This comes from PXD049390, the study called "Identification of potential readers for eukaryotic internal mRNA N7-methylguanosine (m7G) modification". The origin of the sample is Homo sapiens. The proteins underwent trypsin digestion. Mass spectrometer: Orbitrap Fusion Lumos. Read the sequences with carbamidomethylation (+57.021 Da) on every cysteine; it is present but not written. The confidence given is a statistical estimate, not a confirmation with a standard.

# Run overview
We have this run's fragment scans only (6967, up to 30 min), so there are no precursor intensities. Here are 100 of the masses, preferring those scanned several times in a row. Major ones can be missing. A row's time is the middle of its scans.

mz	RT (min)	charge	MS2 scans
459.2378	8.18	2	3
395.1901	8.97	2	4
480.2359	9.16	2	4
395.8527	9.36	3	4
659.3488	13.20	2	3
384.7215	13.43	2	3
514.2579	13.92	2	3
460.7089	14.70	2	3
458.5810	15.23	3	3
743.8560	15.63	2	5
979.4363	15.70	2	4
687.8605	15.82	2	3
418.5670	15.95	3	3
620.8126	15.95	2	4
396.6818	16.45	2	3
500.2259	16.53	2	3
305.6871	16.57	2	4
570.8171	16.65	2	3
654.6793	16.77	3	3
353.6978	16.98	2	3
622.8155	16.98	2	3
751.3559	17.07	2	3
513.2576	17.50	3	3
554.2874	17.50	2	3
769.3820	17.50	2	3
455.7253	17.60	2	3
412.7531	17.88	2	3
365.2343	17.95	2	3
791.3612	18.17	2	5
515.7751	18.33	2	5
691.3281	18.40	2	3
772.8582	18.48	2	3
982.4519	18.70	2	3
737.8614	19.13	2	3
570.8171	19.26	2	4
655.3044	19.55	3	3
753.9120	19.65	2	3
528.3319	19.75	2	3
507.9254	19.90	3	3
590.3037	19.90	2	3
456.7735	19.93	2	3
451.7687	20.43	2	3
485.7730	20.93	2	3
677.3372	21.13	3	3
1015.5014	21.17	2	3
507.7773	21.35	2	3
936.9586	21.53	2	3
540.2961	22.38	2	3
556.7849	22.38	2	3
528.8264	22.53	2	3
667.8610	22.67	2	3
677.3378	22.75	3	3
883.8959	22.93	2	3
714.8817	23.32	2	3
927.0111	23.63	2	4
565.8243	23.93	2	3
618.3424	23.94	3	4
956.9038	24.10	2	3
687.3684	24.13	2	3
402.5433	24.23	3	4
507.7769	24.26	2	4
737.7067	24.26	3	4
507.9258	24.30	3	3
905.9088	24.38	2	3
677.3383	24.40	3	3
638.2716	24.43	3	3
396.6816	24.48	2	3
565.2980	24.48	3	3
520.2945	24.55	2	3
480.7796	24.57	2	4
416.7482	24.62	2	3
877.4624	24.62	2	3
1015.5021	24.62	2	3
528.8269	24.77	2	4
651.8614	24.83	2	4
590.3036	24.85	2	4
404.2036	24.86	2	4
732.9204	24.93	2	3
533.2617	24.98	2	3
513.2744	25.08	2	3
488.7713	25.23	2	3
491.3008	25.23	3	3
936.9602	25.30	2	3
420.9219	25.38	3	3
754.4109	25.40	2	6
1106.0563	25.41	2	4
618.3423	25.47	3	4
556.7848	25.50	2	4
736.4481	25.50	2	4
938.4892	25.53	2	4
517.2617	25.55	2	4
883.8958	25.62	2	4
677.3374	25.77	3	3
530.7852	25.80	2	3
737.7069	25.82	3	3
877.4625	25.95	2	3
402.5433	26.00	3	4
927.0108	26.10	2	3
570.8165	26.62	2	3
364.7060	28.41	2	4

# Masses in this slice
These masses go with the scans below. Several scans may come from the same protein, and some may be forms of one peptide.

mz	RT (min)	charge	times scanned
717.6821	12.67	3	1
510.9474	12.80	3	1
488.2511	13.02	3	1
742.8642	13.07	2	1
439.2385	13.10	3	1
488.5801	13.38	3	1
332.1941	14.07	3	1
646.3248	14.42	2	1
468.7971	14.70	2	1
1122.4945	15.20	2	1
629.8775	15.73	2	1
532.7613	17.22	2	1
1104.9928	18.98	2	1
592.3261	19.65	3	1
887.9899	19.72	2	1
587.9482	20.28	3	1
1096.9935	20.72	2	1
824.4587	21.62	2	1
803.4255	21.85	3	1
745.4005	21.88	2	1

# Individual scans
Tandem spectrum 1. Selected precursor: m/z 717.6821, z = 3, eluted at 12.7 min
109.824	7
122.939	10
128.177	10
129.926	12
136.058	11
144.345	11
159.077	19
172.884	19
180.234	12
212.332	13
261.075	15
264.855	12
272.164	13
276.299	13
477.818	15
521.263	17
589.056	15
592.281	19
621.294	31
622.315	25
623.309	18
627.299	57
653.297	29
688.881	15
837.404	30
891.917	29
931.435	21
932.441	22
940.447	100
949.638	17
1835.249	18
Fragment matches:
- 521.263: y5
- 622.315: y6 +T
- 837.404: y8 +SQ
- 891.917: y17++
- 940.447: y18++ +P
- 627.299: y18+++
- 159.077: b2 +TG
- 272.164: b3 +L
- 931.435: y18-H2O++
Ranking:
* TGLPPSRN[Deamidated]STSSQSQTSTASR	45%
* TGLPPSRNSTSSQ[Deamidated]SQTSTASR	35%
The doubt is over which residue is modified.
Source protein: Pre-mRNA 3'-end-processing factor FIP1 (FIP1L1, Q6UN15)

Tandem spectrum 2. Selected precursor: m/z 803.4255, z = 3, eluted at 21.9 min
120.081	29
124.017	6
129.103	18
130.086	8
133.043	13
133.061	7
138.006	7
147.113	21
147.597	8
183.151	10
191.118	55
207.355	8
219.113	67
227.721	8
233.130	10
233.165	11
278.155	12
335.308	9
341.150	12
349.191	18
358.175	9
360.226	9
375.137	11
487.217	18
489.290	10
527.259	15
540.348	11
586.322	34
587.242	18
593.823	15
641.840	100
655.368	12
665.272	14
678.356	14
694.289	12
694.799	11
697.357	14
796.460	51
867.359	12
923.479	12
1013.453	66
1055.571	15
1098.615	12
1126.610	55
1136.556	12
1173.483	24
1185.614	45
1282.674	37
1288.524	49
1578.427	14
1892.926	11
Fragment matches:
- 147.113: y1 +K
- 360.226: y3 +NV
- 586.322: y5 +PE
- 796.460: y7 +PL
- 1185.614: y10 +PYE
- 1282.674: y11 +P
- 641.840: y11++
- 527.259: b4
- 1055.571: b9
- 1126.610: b10 +A
- 129.103: y1-H2O
- 130.086: y1-NH3
- 233.165: a2
- 1098.615: a10
- 191.118: FA-CO internal
- 219.113: FA internal
- 341.150: PEN internal
- 358.175: PPY internal
- 487.217: PPYE internal
- 697.357: PPYEPL internal
- 120.081: imm. F
Ranking:
* FLEHKGPVFAPPYEPLPENVK	90%
Source protein: DNA topoisomerase 1 (TOP1, P11387)

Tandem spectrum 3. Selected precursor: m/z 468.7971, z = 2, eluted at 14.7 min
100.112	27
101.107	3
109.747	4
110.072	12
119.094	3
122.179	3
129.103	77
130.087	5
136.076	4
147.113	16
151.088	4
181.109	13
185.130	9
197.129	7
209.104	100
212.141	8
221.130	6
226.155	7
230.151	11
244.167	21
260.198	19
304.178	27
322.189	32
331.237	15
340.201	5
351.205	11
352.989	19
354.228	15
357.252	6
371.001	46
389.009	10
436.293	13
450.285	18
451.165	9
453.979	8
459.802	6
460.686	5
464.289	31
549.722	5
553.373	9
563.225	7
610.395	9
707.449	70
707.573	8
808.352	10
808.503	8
Fragment matches:
- 147.113: y1 +K
- 244.167: y2 +P
- 357.252: y3 +L
- 553.373: y5 +PV
- 610.395: y6 +G
- 707.449: y7 +P
- 354.228: y7++
- 808.503: y8 +T
- 230.151: b2 +KT
- 129.103: y1-H2O
- 130.087: y1-NH3
- 226.155: y2-H2O
- 212.141: b2-H2O
- 101.107: a1
- 351.205: PGPV internal
- 464.289: PGPVL internal
Ranking:
* KTPGPVLPK	99%
Source protein: Double-stranded RNA-specific editase 1 (ADARB1, P78563)

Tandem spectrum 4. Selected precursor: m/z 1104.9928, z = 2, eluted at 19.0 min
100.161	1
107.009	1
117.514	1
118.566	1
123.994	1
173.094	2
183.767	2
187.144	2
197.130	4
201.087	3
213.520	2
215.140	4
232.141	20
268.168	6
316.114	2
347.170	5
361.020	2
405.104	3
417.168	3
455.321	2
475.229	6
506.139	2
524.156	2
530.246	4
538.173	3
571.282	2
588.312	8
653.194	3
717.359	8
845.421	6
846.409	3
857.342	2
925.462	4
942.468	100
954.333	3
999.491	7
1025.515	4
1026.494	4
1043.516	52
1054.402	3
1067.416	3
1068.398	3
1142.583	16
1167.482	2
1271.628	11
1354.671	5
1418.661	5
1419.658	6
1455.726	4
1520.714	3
Fragment matches:
- 232.141: y2 +GR
- 347.170: y3 +D
- 475.229: y4 +Q
- 588.312: y5 +I
- 717.359: y6 +E
- 845.421: y8 +GA
- 942.468: y9 +P
- 1043.516: y10 +T
- 1142.583: y11 +V
- 1271.628: y12 +E
- 1418.661: y13 +M[Oxidation]
- 215.140: b2 +IT
- 530.246: b5 +AED
- 1067.416: b9
- 571.282: y5-NH3
- 1025.515: y10-H2O
- 1026.494: y10-NH3
- 1354.671: y13-CH4SO
- 197.130: b2-H2O
- 268.168: b3-H2O
- 187.144: a2
- 173.094: TA internal
- 201.087: AE internal
- 316.114: AED internal
- 1419.658: y13 isotope
Ranking:
* ITAEDCTM[Oxidation]EVTPGAEIQDGR	99%
Source protein: Pre-mRNA 3'-end-processing factor FIP1 (FIP1L1, Q6UN15)

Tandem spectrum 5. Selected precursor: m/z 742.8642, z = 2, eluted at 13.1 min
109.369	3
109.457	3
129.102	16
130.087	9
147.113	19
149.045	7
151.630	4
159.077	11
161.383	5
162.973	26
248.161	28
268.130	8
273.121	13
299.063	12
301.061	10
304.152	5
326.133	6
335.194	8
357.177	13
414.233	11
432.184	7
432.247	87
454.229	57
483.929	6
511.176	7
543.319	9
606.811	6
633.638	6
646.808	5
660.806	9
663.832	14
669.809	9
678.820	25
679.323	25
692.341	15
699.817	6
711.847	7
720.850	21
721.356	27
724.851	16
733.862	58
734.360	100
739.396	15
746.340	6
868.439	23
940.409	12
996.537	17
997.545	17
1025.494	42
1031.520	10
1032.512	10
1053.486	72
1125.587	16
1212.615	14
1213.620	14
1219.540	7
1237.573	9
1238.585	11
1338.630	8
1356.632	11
Fragment matches: none made
Ranking: unassigned

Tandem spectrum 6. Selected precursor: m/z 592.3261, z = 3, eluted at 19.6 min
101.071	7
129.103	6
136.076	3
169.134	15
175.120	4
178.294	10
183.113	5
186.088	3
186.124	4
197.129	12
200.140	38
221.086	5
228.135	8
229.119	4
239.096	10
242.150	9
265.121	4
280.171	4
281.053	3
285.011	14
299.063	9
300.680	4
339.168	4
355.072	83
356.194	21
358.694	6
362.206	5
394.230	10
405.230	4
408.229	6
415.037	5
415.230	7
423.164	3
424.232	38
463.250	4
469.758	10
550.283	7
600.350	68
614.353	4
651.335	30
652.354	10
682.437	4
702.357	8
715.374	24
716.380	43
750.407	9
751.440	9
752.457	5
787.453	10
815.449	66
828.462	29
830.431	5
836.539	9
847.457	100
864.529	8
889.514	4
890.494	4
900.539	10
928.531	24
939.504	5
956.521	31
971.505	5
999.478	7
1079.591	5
Fragment matches:
- 362.206: y3 +TNK
- 463.250: y4 +T
- 550.283: y5 +S
- 651.335: y6 +T
- 750.407: y7 +V
- 847.457: y8 +P
- 424.232: y8++
- 716.380: b6
- 358.694: b6++
- 815.449: b7 +V
- 408.229: b7++
- 928.531: b8 +I
- 129.103: y1-H2O
- 830.431: y8-NH3
- 415.230: y8-H2O++
- 229.119: b4-NH3++
- 864.529: b8-CH4SO
- 787.453: a7
- 900.539: a8
Ranking:
* IRM[Oxidation]GLEVIPVTSTTNK	90%
Source protein: Pre-mRNA 3'-end-processing factor FIP1 (FIP1L1, Q6UN15)

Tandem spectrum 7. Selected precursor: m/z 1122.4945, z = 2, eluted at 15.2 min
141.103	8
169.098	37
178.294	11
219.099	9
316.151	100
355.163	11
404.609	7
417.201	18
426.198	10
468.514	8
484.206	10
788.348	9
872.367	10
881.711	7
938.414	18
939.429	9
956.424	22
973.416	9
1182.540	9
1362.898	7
Fragment matches:
- 219.099: y2 +AE
- 316.151: y3 +P
- 417.201: y4 +T
- 788.348: b8
- 1182.540: b12
- 426.198: b4-H2O
- 141.103: PA-CO internal
- 169.098: PA internal
- 355.163: PEQ internal
- 484.206: PEQE internal
Ranking:
* EGKEAGSEPAPEQESTEATPAE	90%
Source protein: Pre-mRNA 3'-end-processing factor FIP1 (FIP1L1, Q6UN15)

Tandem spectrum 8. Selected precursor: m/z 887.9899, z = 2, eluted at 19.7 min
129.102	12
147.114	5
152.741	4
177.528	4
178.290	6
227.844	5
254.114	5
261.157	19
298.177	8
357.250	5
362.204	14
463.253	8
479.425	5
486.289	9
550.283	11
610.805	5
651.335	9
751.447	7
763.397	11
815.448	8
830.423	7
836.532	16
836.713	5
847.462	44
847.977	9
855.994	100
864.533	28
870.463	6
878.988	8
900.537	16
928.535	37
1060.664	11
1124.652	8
The same neutral mass as scan 6, at another charge and at about the same time. Recurring here: that scan's b7, b8, y3, y4, y5, y6 and y8.
Fragment matches:
- 147.114: y1 +K
- 261.157: y2 +N
- 362.204: y3 +T
- 463.253: y4 +T
- 550.283: y5 +S
- 651.335: y6 +T
- 847.462: y8 +PV
- 815.448: b7
- 928.535: b8 +I
- 1124.652: b10 +PV
- 129.102: y1-H2O
- 830.423: y8-NH3
- 751.447: b7-CH4SO
- 864.533: b8-CH4SO
- 900.537: a8
- 855.994: p-CH4SO++
- 878.988: p-H2O++
- 298.177: PVT internal
Ranking:
* IRM[Oxidation]GLEVIPVTSTTNK	99%
Source protein: Pre-mRNA 3'-end-processing factor FIP1 (FIP1L1, Q6UN15)

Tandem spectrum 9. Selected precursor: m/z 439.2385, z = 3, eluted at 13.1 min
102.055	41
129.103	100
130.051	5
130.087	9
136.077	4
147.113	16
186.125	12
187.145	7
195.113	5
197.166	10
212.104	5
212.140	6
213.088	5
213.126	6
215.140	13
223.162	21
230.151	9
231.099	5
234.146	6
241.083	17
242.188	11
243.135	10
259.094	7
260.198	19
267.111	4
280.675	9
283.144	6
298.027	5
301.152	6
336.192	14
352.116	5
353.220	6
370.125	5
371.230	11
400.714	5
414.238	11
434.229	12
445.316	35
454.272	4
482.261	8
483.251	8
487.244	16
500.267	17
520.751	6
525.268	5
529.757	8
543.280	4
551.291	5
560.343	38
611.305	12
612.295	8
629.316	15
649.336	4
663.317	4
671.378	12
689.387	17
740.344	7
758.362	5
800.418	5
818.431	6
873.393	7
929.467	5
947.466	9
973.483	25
Fragment matches:
- 147.113: y1 +K
- 234.146: y2 +S
- 663.317: y5 +YHE
- 973.483: y8 +PNV
- 487.244: y8++
- 551.291: y9++ +K
- 215.140: b2 +IT
- 129.103: y1-H2O
- 130.087: y1-NH3
- 187.145: a2
- 102.055: imm. E
- 136.077: imm. Y
Ranking:
* ITKPNVYHESK	90%
Source protein: Double-stranded RNA-specific editase 1 (ADARB1, P78563)
Probably co-isolated: KLEEEEDGKLK, 3+, precursor 439.90. Ions: b2 242.188, y2 260.198, b3 371.230, y4 445.316, y5 560.343, b5 629.316, y6 689.387, b6 758.362, y7 818.431, b7 873.393

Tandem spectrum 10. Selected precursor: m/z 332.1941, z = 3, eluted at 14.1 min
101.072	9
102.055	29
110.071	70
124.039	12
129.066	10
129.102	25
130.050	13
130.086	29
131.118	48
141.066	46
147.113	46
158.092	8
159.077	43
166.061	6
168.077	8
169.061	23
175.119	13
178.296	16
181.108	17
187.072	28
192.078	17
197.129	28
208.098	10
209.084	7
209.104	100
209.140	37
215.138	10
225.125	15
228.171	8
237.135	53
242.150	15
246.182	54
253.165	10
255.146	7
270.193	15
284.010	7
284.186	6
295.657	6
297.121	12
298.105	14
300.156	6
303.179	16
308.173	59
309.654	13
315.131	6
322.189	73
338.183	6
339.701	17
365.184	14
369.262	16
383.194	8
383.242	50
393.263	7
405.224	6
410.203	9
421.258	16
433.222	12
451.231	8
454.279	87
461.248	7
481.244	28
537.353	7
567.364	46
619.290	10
Fragment matches:
- 147.113: y1 +K
- 246.182: y2 +V
- 383.242: y3 +H
- 454.279: y4 +A
- 567.364: y5 +I
- 284.186: y5++
- 242.150: b2 +LQ
- 129.102: y1-H2O
- 130.086: y1-NH3
- 228.171: y2-H2O
- 339.701: y6-H2O++
- 225.125: b2-NH3
- 410.203: b4-H2O
- 297.121: QGE-H2O internal
- 300.156: GEI internal
- 308.173: AHV internal
- 315.131: QGE internal
- 322.189: IAH internal
- 421.258: IAHV internal
- 451.231: EIAH internal
- 101.072: imm. Q
- 102.055: imm. E
- 110.071: imm. H
Ranking:
* LQGEIAHVK	99%
Source protein: Keratin, type II cytoskeletal 2 epidermal (KRT2, P35908) (or a close relative), a common contaminant

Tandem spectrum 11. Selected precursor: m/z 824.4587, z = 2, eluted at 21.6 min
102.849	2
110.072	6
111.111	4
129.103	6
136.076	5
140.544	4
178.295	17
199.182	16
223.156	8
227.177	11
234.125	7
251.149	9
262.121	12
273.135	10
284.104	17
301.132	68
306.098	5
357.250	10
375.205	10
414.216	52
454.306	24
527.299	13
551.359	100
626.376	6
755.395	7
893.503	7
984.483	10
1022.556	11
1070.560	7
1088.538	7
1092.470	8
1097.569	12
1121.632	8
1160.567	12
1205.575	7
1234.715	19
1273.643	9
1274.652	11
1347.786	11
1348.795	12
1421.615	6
Fragment matches:
- 357.250: y3 +PIK
- 454.306: y4 +P
- 551.359: y5 +P
- 893.503: y9
- 1022.556: y10 +E
- 1121.632: y11 +V
- 1234.715: y12 +L
- 1347.786: y13 +I
- 301.132: b2 +YH
- 414.216: b3 +I
- 527.299: b4 +L
- 626.376: b5 +V
- 984.483: b9
- 1097.569: b10 +I
- 129.103: y1-H2O
- 1273.643: b12-H2O
- 273.135: a2
- 199.182: IL-CO internal
- 223.156: HI-CO internal
- 227.177: IL internal
- 251.149: HI internal
- 110.072: imm. H
- 136.076: imm. Y
- 1274.652: b12-H2O isotope
- 1348.795: y13 isotope
Ranking:
* YHILVEGDGIPPPIK	99%
Source protein: Probable ATP-dependent RNA helicase DDX41 (DDX41, Q9UJV9)

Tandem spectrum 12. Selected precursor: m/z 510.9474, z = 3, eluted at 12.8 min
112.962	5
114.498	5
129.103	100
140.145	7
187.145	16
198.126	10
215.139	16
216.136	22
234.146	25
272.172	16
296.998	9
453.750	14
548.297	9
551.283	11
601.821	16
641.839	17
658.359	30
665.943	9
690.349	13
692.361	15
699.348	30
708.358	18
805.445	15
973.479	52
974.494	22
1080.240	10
Fragment matches:
- 234.146: y2 +SK
- 973.479: y8
- 601.821: y10++ +TK
- 658.359: y11++ +I
- 216.136: b2 +SK
- 129.103: y1-H2O
- 198.126: b2-H2O
Ranking:
* SKITKPNVYHESK	90%
Source protein: Double-stranded RNA-specific editase 1 (ADARB1, P78563)

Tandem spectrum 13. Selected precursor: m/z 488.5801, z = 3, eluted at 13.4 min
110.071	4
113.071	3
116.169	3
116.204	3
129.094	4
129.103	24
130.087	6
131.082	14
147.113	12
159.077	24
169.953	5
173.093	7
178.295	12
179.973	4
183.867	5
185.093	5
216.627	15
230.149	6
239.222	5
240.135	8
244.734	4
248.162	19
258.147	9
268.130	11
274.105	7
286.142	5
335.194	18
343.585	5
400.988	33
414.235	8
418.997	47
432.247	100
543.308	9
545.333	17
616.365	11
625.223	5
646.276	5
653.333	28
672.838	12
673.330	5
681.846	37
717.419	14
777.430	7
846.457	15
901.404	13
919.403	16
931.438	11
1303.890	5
Fragment matches:
- 147.113: y1 +K
- 248.162: y2 +T
- 335.194: y3 +S
- 432.247: y4 +P
- 216.627: y4++
- 545.333: y5 +L
- 616.365: y6 +A
- 717.419: y7 +T
- 846.457: y8 +E
- 653.333: y12++
- 681.846: y13++ +G
- 159.077: b2 +TG
- 274.105: b3 +N[Deamidated]
- 919.403: b9
- 129.103: y1-H2O
- 130.087: y1-NH3
- 230.149: y2-H2O
- 414.235: y4-H2O
- 672.838: y13-H2O++
- 673.330: y13-NH3++
- 901.404: b9-H2O
- 131.082: a2
- 173.093: TA internal
- 185.093: PS internal
- 240.135: EK-H2O internal
- 258.147: EK internal
- 268.130: PST-H2O internal
- 286.142: PST internal
Ranking:
* TGN[Deamidated]SEKETALPSTK	99%
Source protein: Pre-mRNA 3'-end-processing factor FIP1 (FIP1L1, Q6UN15)

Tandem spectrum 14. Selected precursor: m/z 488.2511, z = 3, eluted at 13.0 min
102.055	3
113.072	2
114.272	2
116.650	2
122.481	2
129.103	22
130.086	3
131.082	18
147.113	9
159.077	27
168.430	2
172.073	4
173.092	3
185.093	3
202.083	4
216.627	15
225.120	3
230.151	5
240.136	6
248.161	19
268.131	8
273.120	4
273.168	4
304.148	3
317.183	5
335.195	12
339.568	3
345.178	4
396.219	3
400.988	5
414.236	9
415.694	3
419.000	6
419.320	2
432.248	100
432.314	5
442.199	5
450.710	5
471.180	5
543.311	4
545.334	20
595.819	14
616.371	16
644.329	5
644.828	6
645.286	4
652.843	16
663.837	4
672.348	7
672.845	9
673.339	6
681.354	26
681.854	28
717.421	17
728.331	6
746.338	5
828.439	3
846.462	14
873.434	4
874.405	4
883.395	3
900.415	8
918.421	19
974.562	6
Relative to scan 13, the neutral mass is about 0.99 Da lighter. The peaks in common include that scan's y2, y3, y4, y4++, y5, y6, y7 and y8. Shifted by that mass, divided by the ion's charge: scan 13's b3 to 273.120, b9 to 918.421, y12++ to 652.843, y13++ to 681.354.
Fragment matches:
- 147.113: y1 +K
- 248.161: y2 +T
- 335.195: y3 +S
- 432.248: y4 +P
- 216.627: y4++
- 545.334: y5 +L
- 273.168: y5++
- 616.371: y6 +A
- 717.421: y7 +T
- 846.462: y8 +E
- 974.562: y9 +K
- 595.819: y11++ +SE
- 652.843: y12++ +N
- 681.354: y13++ +G
- 159.077: b2 +TG
- 273.120: b3 +N
- 746.338: b7
- 918.421: b9 +TA
- 129.103: y1-H2O
- 130.086: y1-NH3
- 230.151: y2-H2O
- 317.183: y3-H2O
- 414.236: y4-H2O
- 644.329: y12-NH3++
- 672.348: y13-H2O++
- 672.845: y13-NH3++
- 471.180: b5-H2O
- 728.331: b7-H2O
- 900.415: b9-H2O
- 450.710: b9-H2O++
- 131.082: a2
- 172.073: GN internal
- 173.092: TA internal
- 185.093: PS internal
- 202.083: NS internal
- 345.178: SEK internal
- 102.055: imm. E
- 644.828: y12-NH3++ isotope
- 681.854: y13++ isotope
Ranking:
* TGNSEKETALPSTK	99%
Source protein: Pre-mRNA 3'-end-processing factor FIP1 (FIP1L1, Q6UN15)

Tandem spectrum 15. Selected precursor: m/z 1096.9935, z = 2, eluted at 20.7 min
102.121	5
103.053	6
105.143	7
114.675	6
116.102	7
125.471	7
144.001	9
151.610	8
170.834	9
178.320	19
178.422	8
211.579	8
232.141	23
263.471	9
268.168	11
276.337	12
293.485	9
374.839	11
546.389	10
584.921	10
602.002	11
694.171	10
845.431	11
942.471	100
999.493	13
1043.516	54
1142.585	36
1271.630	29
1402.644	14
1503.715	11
Relative to scan 4, the neutral mass is about 16.00 Da lighter. Shared peaks include that scan's y2, y9, y10, y11 and y12.
Fragment matches:
- 232.141: y2 +GR
- 942.471: y9
- 1043.516: y10 +T
- 1142.585: y11 +V
- 1271.630: y12 +E
- 1503.715: y14 +TM
- 268.168: b3-H2O
Ranking:
* ITAEDCTMEVTPGAEIQDGR	90%
Source protein: Pre-mRNA 3'-end-processing factor FIP1 (FIP1L1, Q6UN15)

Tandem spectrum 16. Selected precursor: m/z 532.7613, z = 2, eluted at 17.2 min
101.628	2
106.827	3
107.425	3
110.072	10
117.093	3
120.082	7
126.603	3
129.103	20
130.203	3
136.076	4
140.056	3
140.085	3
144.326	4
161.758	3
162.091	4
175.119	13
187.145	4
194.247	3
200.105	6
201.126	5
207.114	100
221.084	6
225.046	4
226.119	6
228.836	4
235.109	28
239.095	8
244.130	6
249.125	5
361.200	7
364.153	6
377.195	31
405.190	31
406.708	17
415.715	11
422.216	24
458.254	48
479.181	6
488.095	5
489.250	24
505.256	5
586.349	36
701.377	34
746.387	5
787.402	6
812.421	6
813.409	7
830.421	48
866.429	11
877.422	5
Fragment matches:
- 175.119: y1 +R
- 361.200: y2 +W
- 458.254: y3 +P
- 586.349: y4 +K
- 701.377: y5 +D
- 830.421: y6 +E
- 415.715: y6++
- 489.250: y7++ +F
- 235.109: b2 +SF
- 364.153: b3 +E
- 479.181: b4 +D
- 406.708: y6-H2O++
- 207.114: a2
- 244.130: DK internal
- 120.082: imm. F
Ranking:
* SFEDKPWR	99%
Source protein: Pre-mRNA 3'-end-processing factor FIP1 (FIP1L1, Q6UN15)

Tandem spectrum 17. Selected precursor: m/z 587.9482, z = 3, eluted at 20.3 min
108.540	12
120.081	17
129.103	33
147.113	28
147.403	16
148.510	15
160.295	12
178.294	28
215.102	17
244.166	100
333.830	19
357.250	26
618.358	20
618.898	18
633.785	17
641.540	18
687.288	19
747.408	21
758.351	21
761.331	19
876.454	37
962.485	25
Fragment matches:
- 147.113: y1 +K
- 244.166: y2 +P
- 357.250: y3 +L
- 618.358: y5 +NF
- 747.408: y6 +E
- 876.454: y7 +E
- 687.288: b6
- 129.103: y1-H2O
- 215.102: VD internal
- 120.081: imm. F
Ranking:
* DNDKVDAQEENFLPK	99%
Source protein: Extracellular sulfatase Sulf-2 (SULF2, Q8IWU5)

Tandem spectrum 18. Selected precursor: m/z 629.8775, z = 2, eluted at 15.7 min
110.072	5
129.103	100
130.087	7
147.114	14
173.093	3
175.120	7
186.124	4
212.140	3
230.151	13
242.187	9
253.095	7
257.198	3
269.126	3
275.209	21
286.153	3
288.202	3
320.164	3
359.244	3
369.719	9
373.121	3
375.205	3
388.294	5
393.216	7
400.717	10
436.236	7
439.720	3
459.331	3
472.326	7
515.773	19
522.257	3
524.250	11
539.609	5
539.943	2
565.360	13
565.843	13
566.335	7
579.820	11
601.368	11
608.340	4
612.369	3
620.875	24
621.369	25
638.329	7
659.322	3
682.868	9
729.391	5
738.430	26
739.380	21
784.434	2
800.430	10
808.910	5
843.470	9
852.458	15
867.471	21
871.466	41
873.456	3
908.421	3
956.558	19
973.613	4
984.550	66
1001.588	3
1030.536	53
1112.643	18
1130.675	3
Fragment matches:
- 147.114: y1 +K
- 275.209: y2 +K
- 388.294: y3 +L
- 459.331: y4 +A
- 973.613: y10
- 565.360: y11++ +R
- 286.153: b2 +ER
- 729.391: b7
- 800.430: b8 +A
- 400.717: b8++
- 871.466: b9 +A
- 436.236: b9++
- 984.550: b10 +L
- 1112.643: b11 +K
- 129.103: y1-H2O
- 130.087: y1-NH3
- 257.198: y2-H2O
- 269.126: b2-NH3
- 843.470: a9
- 956.558: a10
- 620.875: p-H2O++
- 621.369: p-NH3++
Ranking:
* ERSGVSLAALKK	99%
Source protein: Histone H1.4 (H1-4, P10412) (or a close relative)
Probably co-isolated: TKYEHELALR, 2+, precursor 630.34. Ions: y1 175.120, b2 230.151, y2 288.202, y3 359.244, b3 393.216, y4 472.326, b4 522.257, y5 601.368, b5 659.322, y6 738.430, y7 867.471, y8 1030.536

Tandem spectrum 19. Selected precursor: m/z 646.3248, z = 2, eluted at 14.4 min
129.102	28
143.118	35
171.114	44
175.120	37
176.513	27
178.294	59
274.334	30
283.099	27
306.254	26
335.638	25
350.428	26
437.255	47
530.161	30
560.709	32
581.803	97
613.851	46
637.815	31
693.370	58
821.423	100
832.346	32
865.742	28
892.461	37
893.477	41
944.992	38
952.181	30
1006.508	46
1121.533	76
Fragment matches:
- 175.120: y1 +R
- 437.255: y3 +YV
- 693.370: y5 +QQ
- 821.423: y6 +Q
- 892.461: y7 +A
- 1006.508: y8 +N
- 1121.533: y9 +D
- 171.114: b2 +VA
- 143.118: a2
- 637.815: p-NH3++
Ranking:
* VADNAQQQYVR	99%
Source protein: ATP-dependent RNA helicase DDX54 (DDX54, Q8TDD1)

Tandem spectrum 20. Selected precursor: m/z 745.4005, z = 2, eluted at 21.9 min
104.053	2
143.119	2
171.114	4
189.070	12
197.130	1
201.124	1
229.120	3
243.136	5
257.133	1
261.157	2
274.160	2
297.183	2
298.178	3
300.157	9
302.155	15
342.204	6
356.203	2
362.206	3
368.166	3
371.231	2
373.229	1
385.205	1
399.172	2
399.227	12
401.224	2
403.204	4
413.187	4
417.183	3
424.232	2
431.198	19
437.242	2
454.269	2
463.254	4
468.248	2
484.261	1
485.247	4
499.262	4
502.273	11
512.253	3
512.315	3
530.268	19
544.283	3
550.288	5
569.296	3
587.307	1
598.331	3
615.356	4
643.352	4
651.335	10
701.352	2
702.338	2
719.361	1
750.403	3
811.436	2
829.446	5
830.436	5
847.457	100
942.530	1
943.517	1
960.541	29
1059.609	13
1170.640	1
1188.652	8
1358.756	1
Compared with scan 6, this peptide measures about 285.17 Da lighter. Recurring here: scan 6's y3, y4, y5, y6, y7, y8 and y8++. Shifted by that mass: scan 6's b6 to 431.198 (b4 here), b7 to 530.268 (b5 here), b8 to 643.352 (b6 here).
Fragment matches:
- 261.157: y2 +NK
- 362.206: y3 +T
- 463.254: y4 +T
- 550.288: y5 +S
- 651.335: y6 +T
- 750.403: y7 +V
- 847.457: y8 +P
- 424.232: y8++
- 960.541: y9 +I
- 1059.609: y10 +V
- 1188.652: y11 +E
- 1358.756: y13 +GL
- 189.070: b2 +MG
- 302.155: b3 +L
- 431.198: b4 +E
- 530.268: b5 +V
- 643.352: b6 +I
- 829.446: y8-H2O
- 830.436: y8-NH3
- 942.530: y9-H2O
- 943.517: y9-NH3
- 1170.640: y11-H2O
- 413.187: b4-H2O
- 512.253: b5-H2O
- 274.160: a3
- 403.204: a4
- 502.273: a5
- 615.356: a6
- 143.119: GL-CO internal
- 171.114: GL internal
- 197.130: PV internal
- 201.124: VT internal
- 229.120: EV internal
- 243.136: LE internal
- 298.178: PVT internal
- 300.157: GLE internal
- 342.204: LEV internal
- 399.227: GLEV internal
- 587.307: PVTSTT internal
- 104.053: imm. M
Ranking:
* MGLEVIPVTSTTNK	99%
Source protein: Pre-mRNA 3'-end-processing factor FIP1 (FIP1L1, Q6UN15)

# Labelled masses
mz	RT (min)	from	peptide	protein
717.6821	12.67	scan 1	TGLPPSRN[Deamidated]STSSQSQTSTASR (site uncertain)	FIP1L1
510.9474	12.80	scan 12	SKITKPNVYHESK	ADARB1
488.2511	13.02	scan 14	TGNSEKETALPSTK	FIP1L1
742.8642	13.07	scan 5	no label	-
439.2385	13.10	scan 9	ITKPNVYHESK	ADARB1
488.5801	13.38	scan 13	TGN[Deamidated]SEKETALPSTK	FIP1L1
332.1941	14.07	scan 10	LQGEIAHVK	KRT2 (or a close relative), a contaminant
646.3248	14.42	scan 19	VADNAQQQYVR	DDX54
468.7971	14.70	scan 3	KTPGPVLPK	ADARB1
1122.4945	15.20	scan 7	EGKEAGSEPAPEQESTEATPAE	FIP1L1
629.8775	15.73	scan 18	ERSGVSLAALKK	H1-4 (or a close relative)
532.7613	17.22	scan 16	SFEDKPWR	FIP1L1
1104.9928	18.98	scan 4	ITAEDCTM[Oxidation]EVTPGAEIQDGR	FIP1L1
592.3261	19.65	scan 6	IRM[Oxidation]GLEVIPVTSTTNK	FIP1L1
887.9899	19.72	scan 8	IRM[Oxidation]GLEVIPVTSTTNK	FIP1L1
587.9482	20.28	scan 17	DNDKVDAQEENFLPK	SULF2
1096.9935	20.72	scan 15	ITAEDCTMEVTPGAEIQDGR	FIP1L1
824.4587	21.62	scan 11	YHILVEGDGIPPPIK	DDX41
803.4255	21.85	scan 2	FLEHKGPVFAPPYEPLPENVK	TOP1
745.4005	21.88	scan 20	MGLEVIPVTSTTNK	FIP1L1

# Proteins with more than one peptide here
- Scans 1, 4, 6, 7, 8, 13, 14, 15, 16 and 20: 7 peptides of Pre-mRNA 3'-end-processing factor FIP1 (FIP1L1, Q6UN15). These scans cover residues 159-166, 195-230, 241-254, 266-286 and 573-594 of its 594 residues.
- Scans 3, 9 and 12: 3 peptides of Double-stranded RNA-specific editase 1 (ADARB1, P78563). These scans cover residues 72-80 and 690-702 of its 741 residues.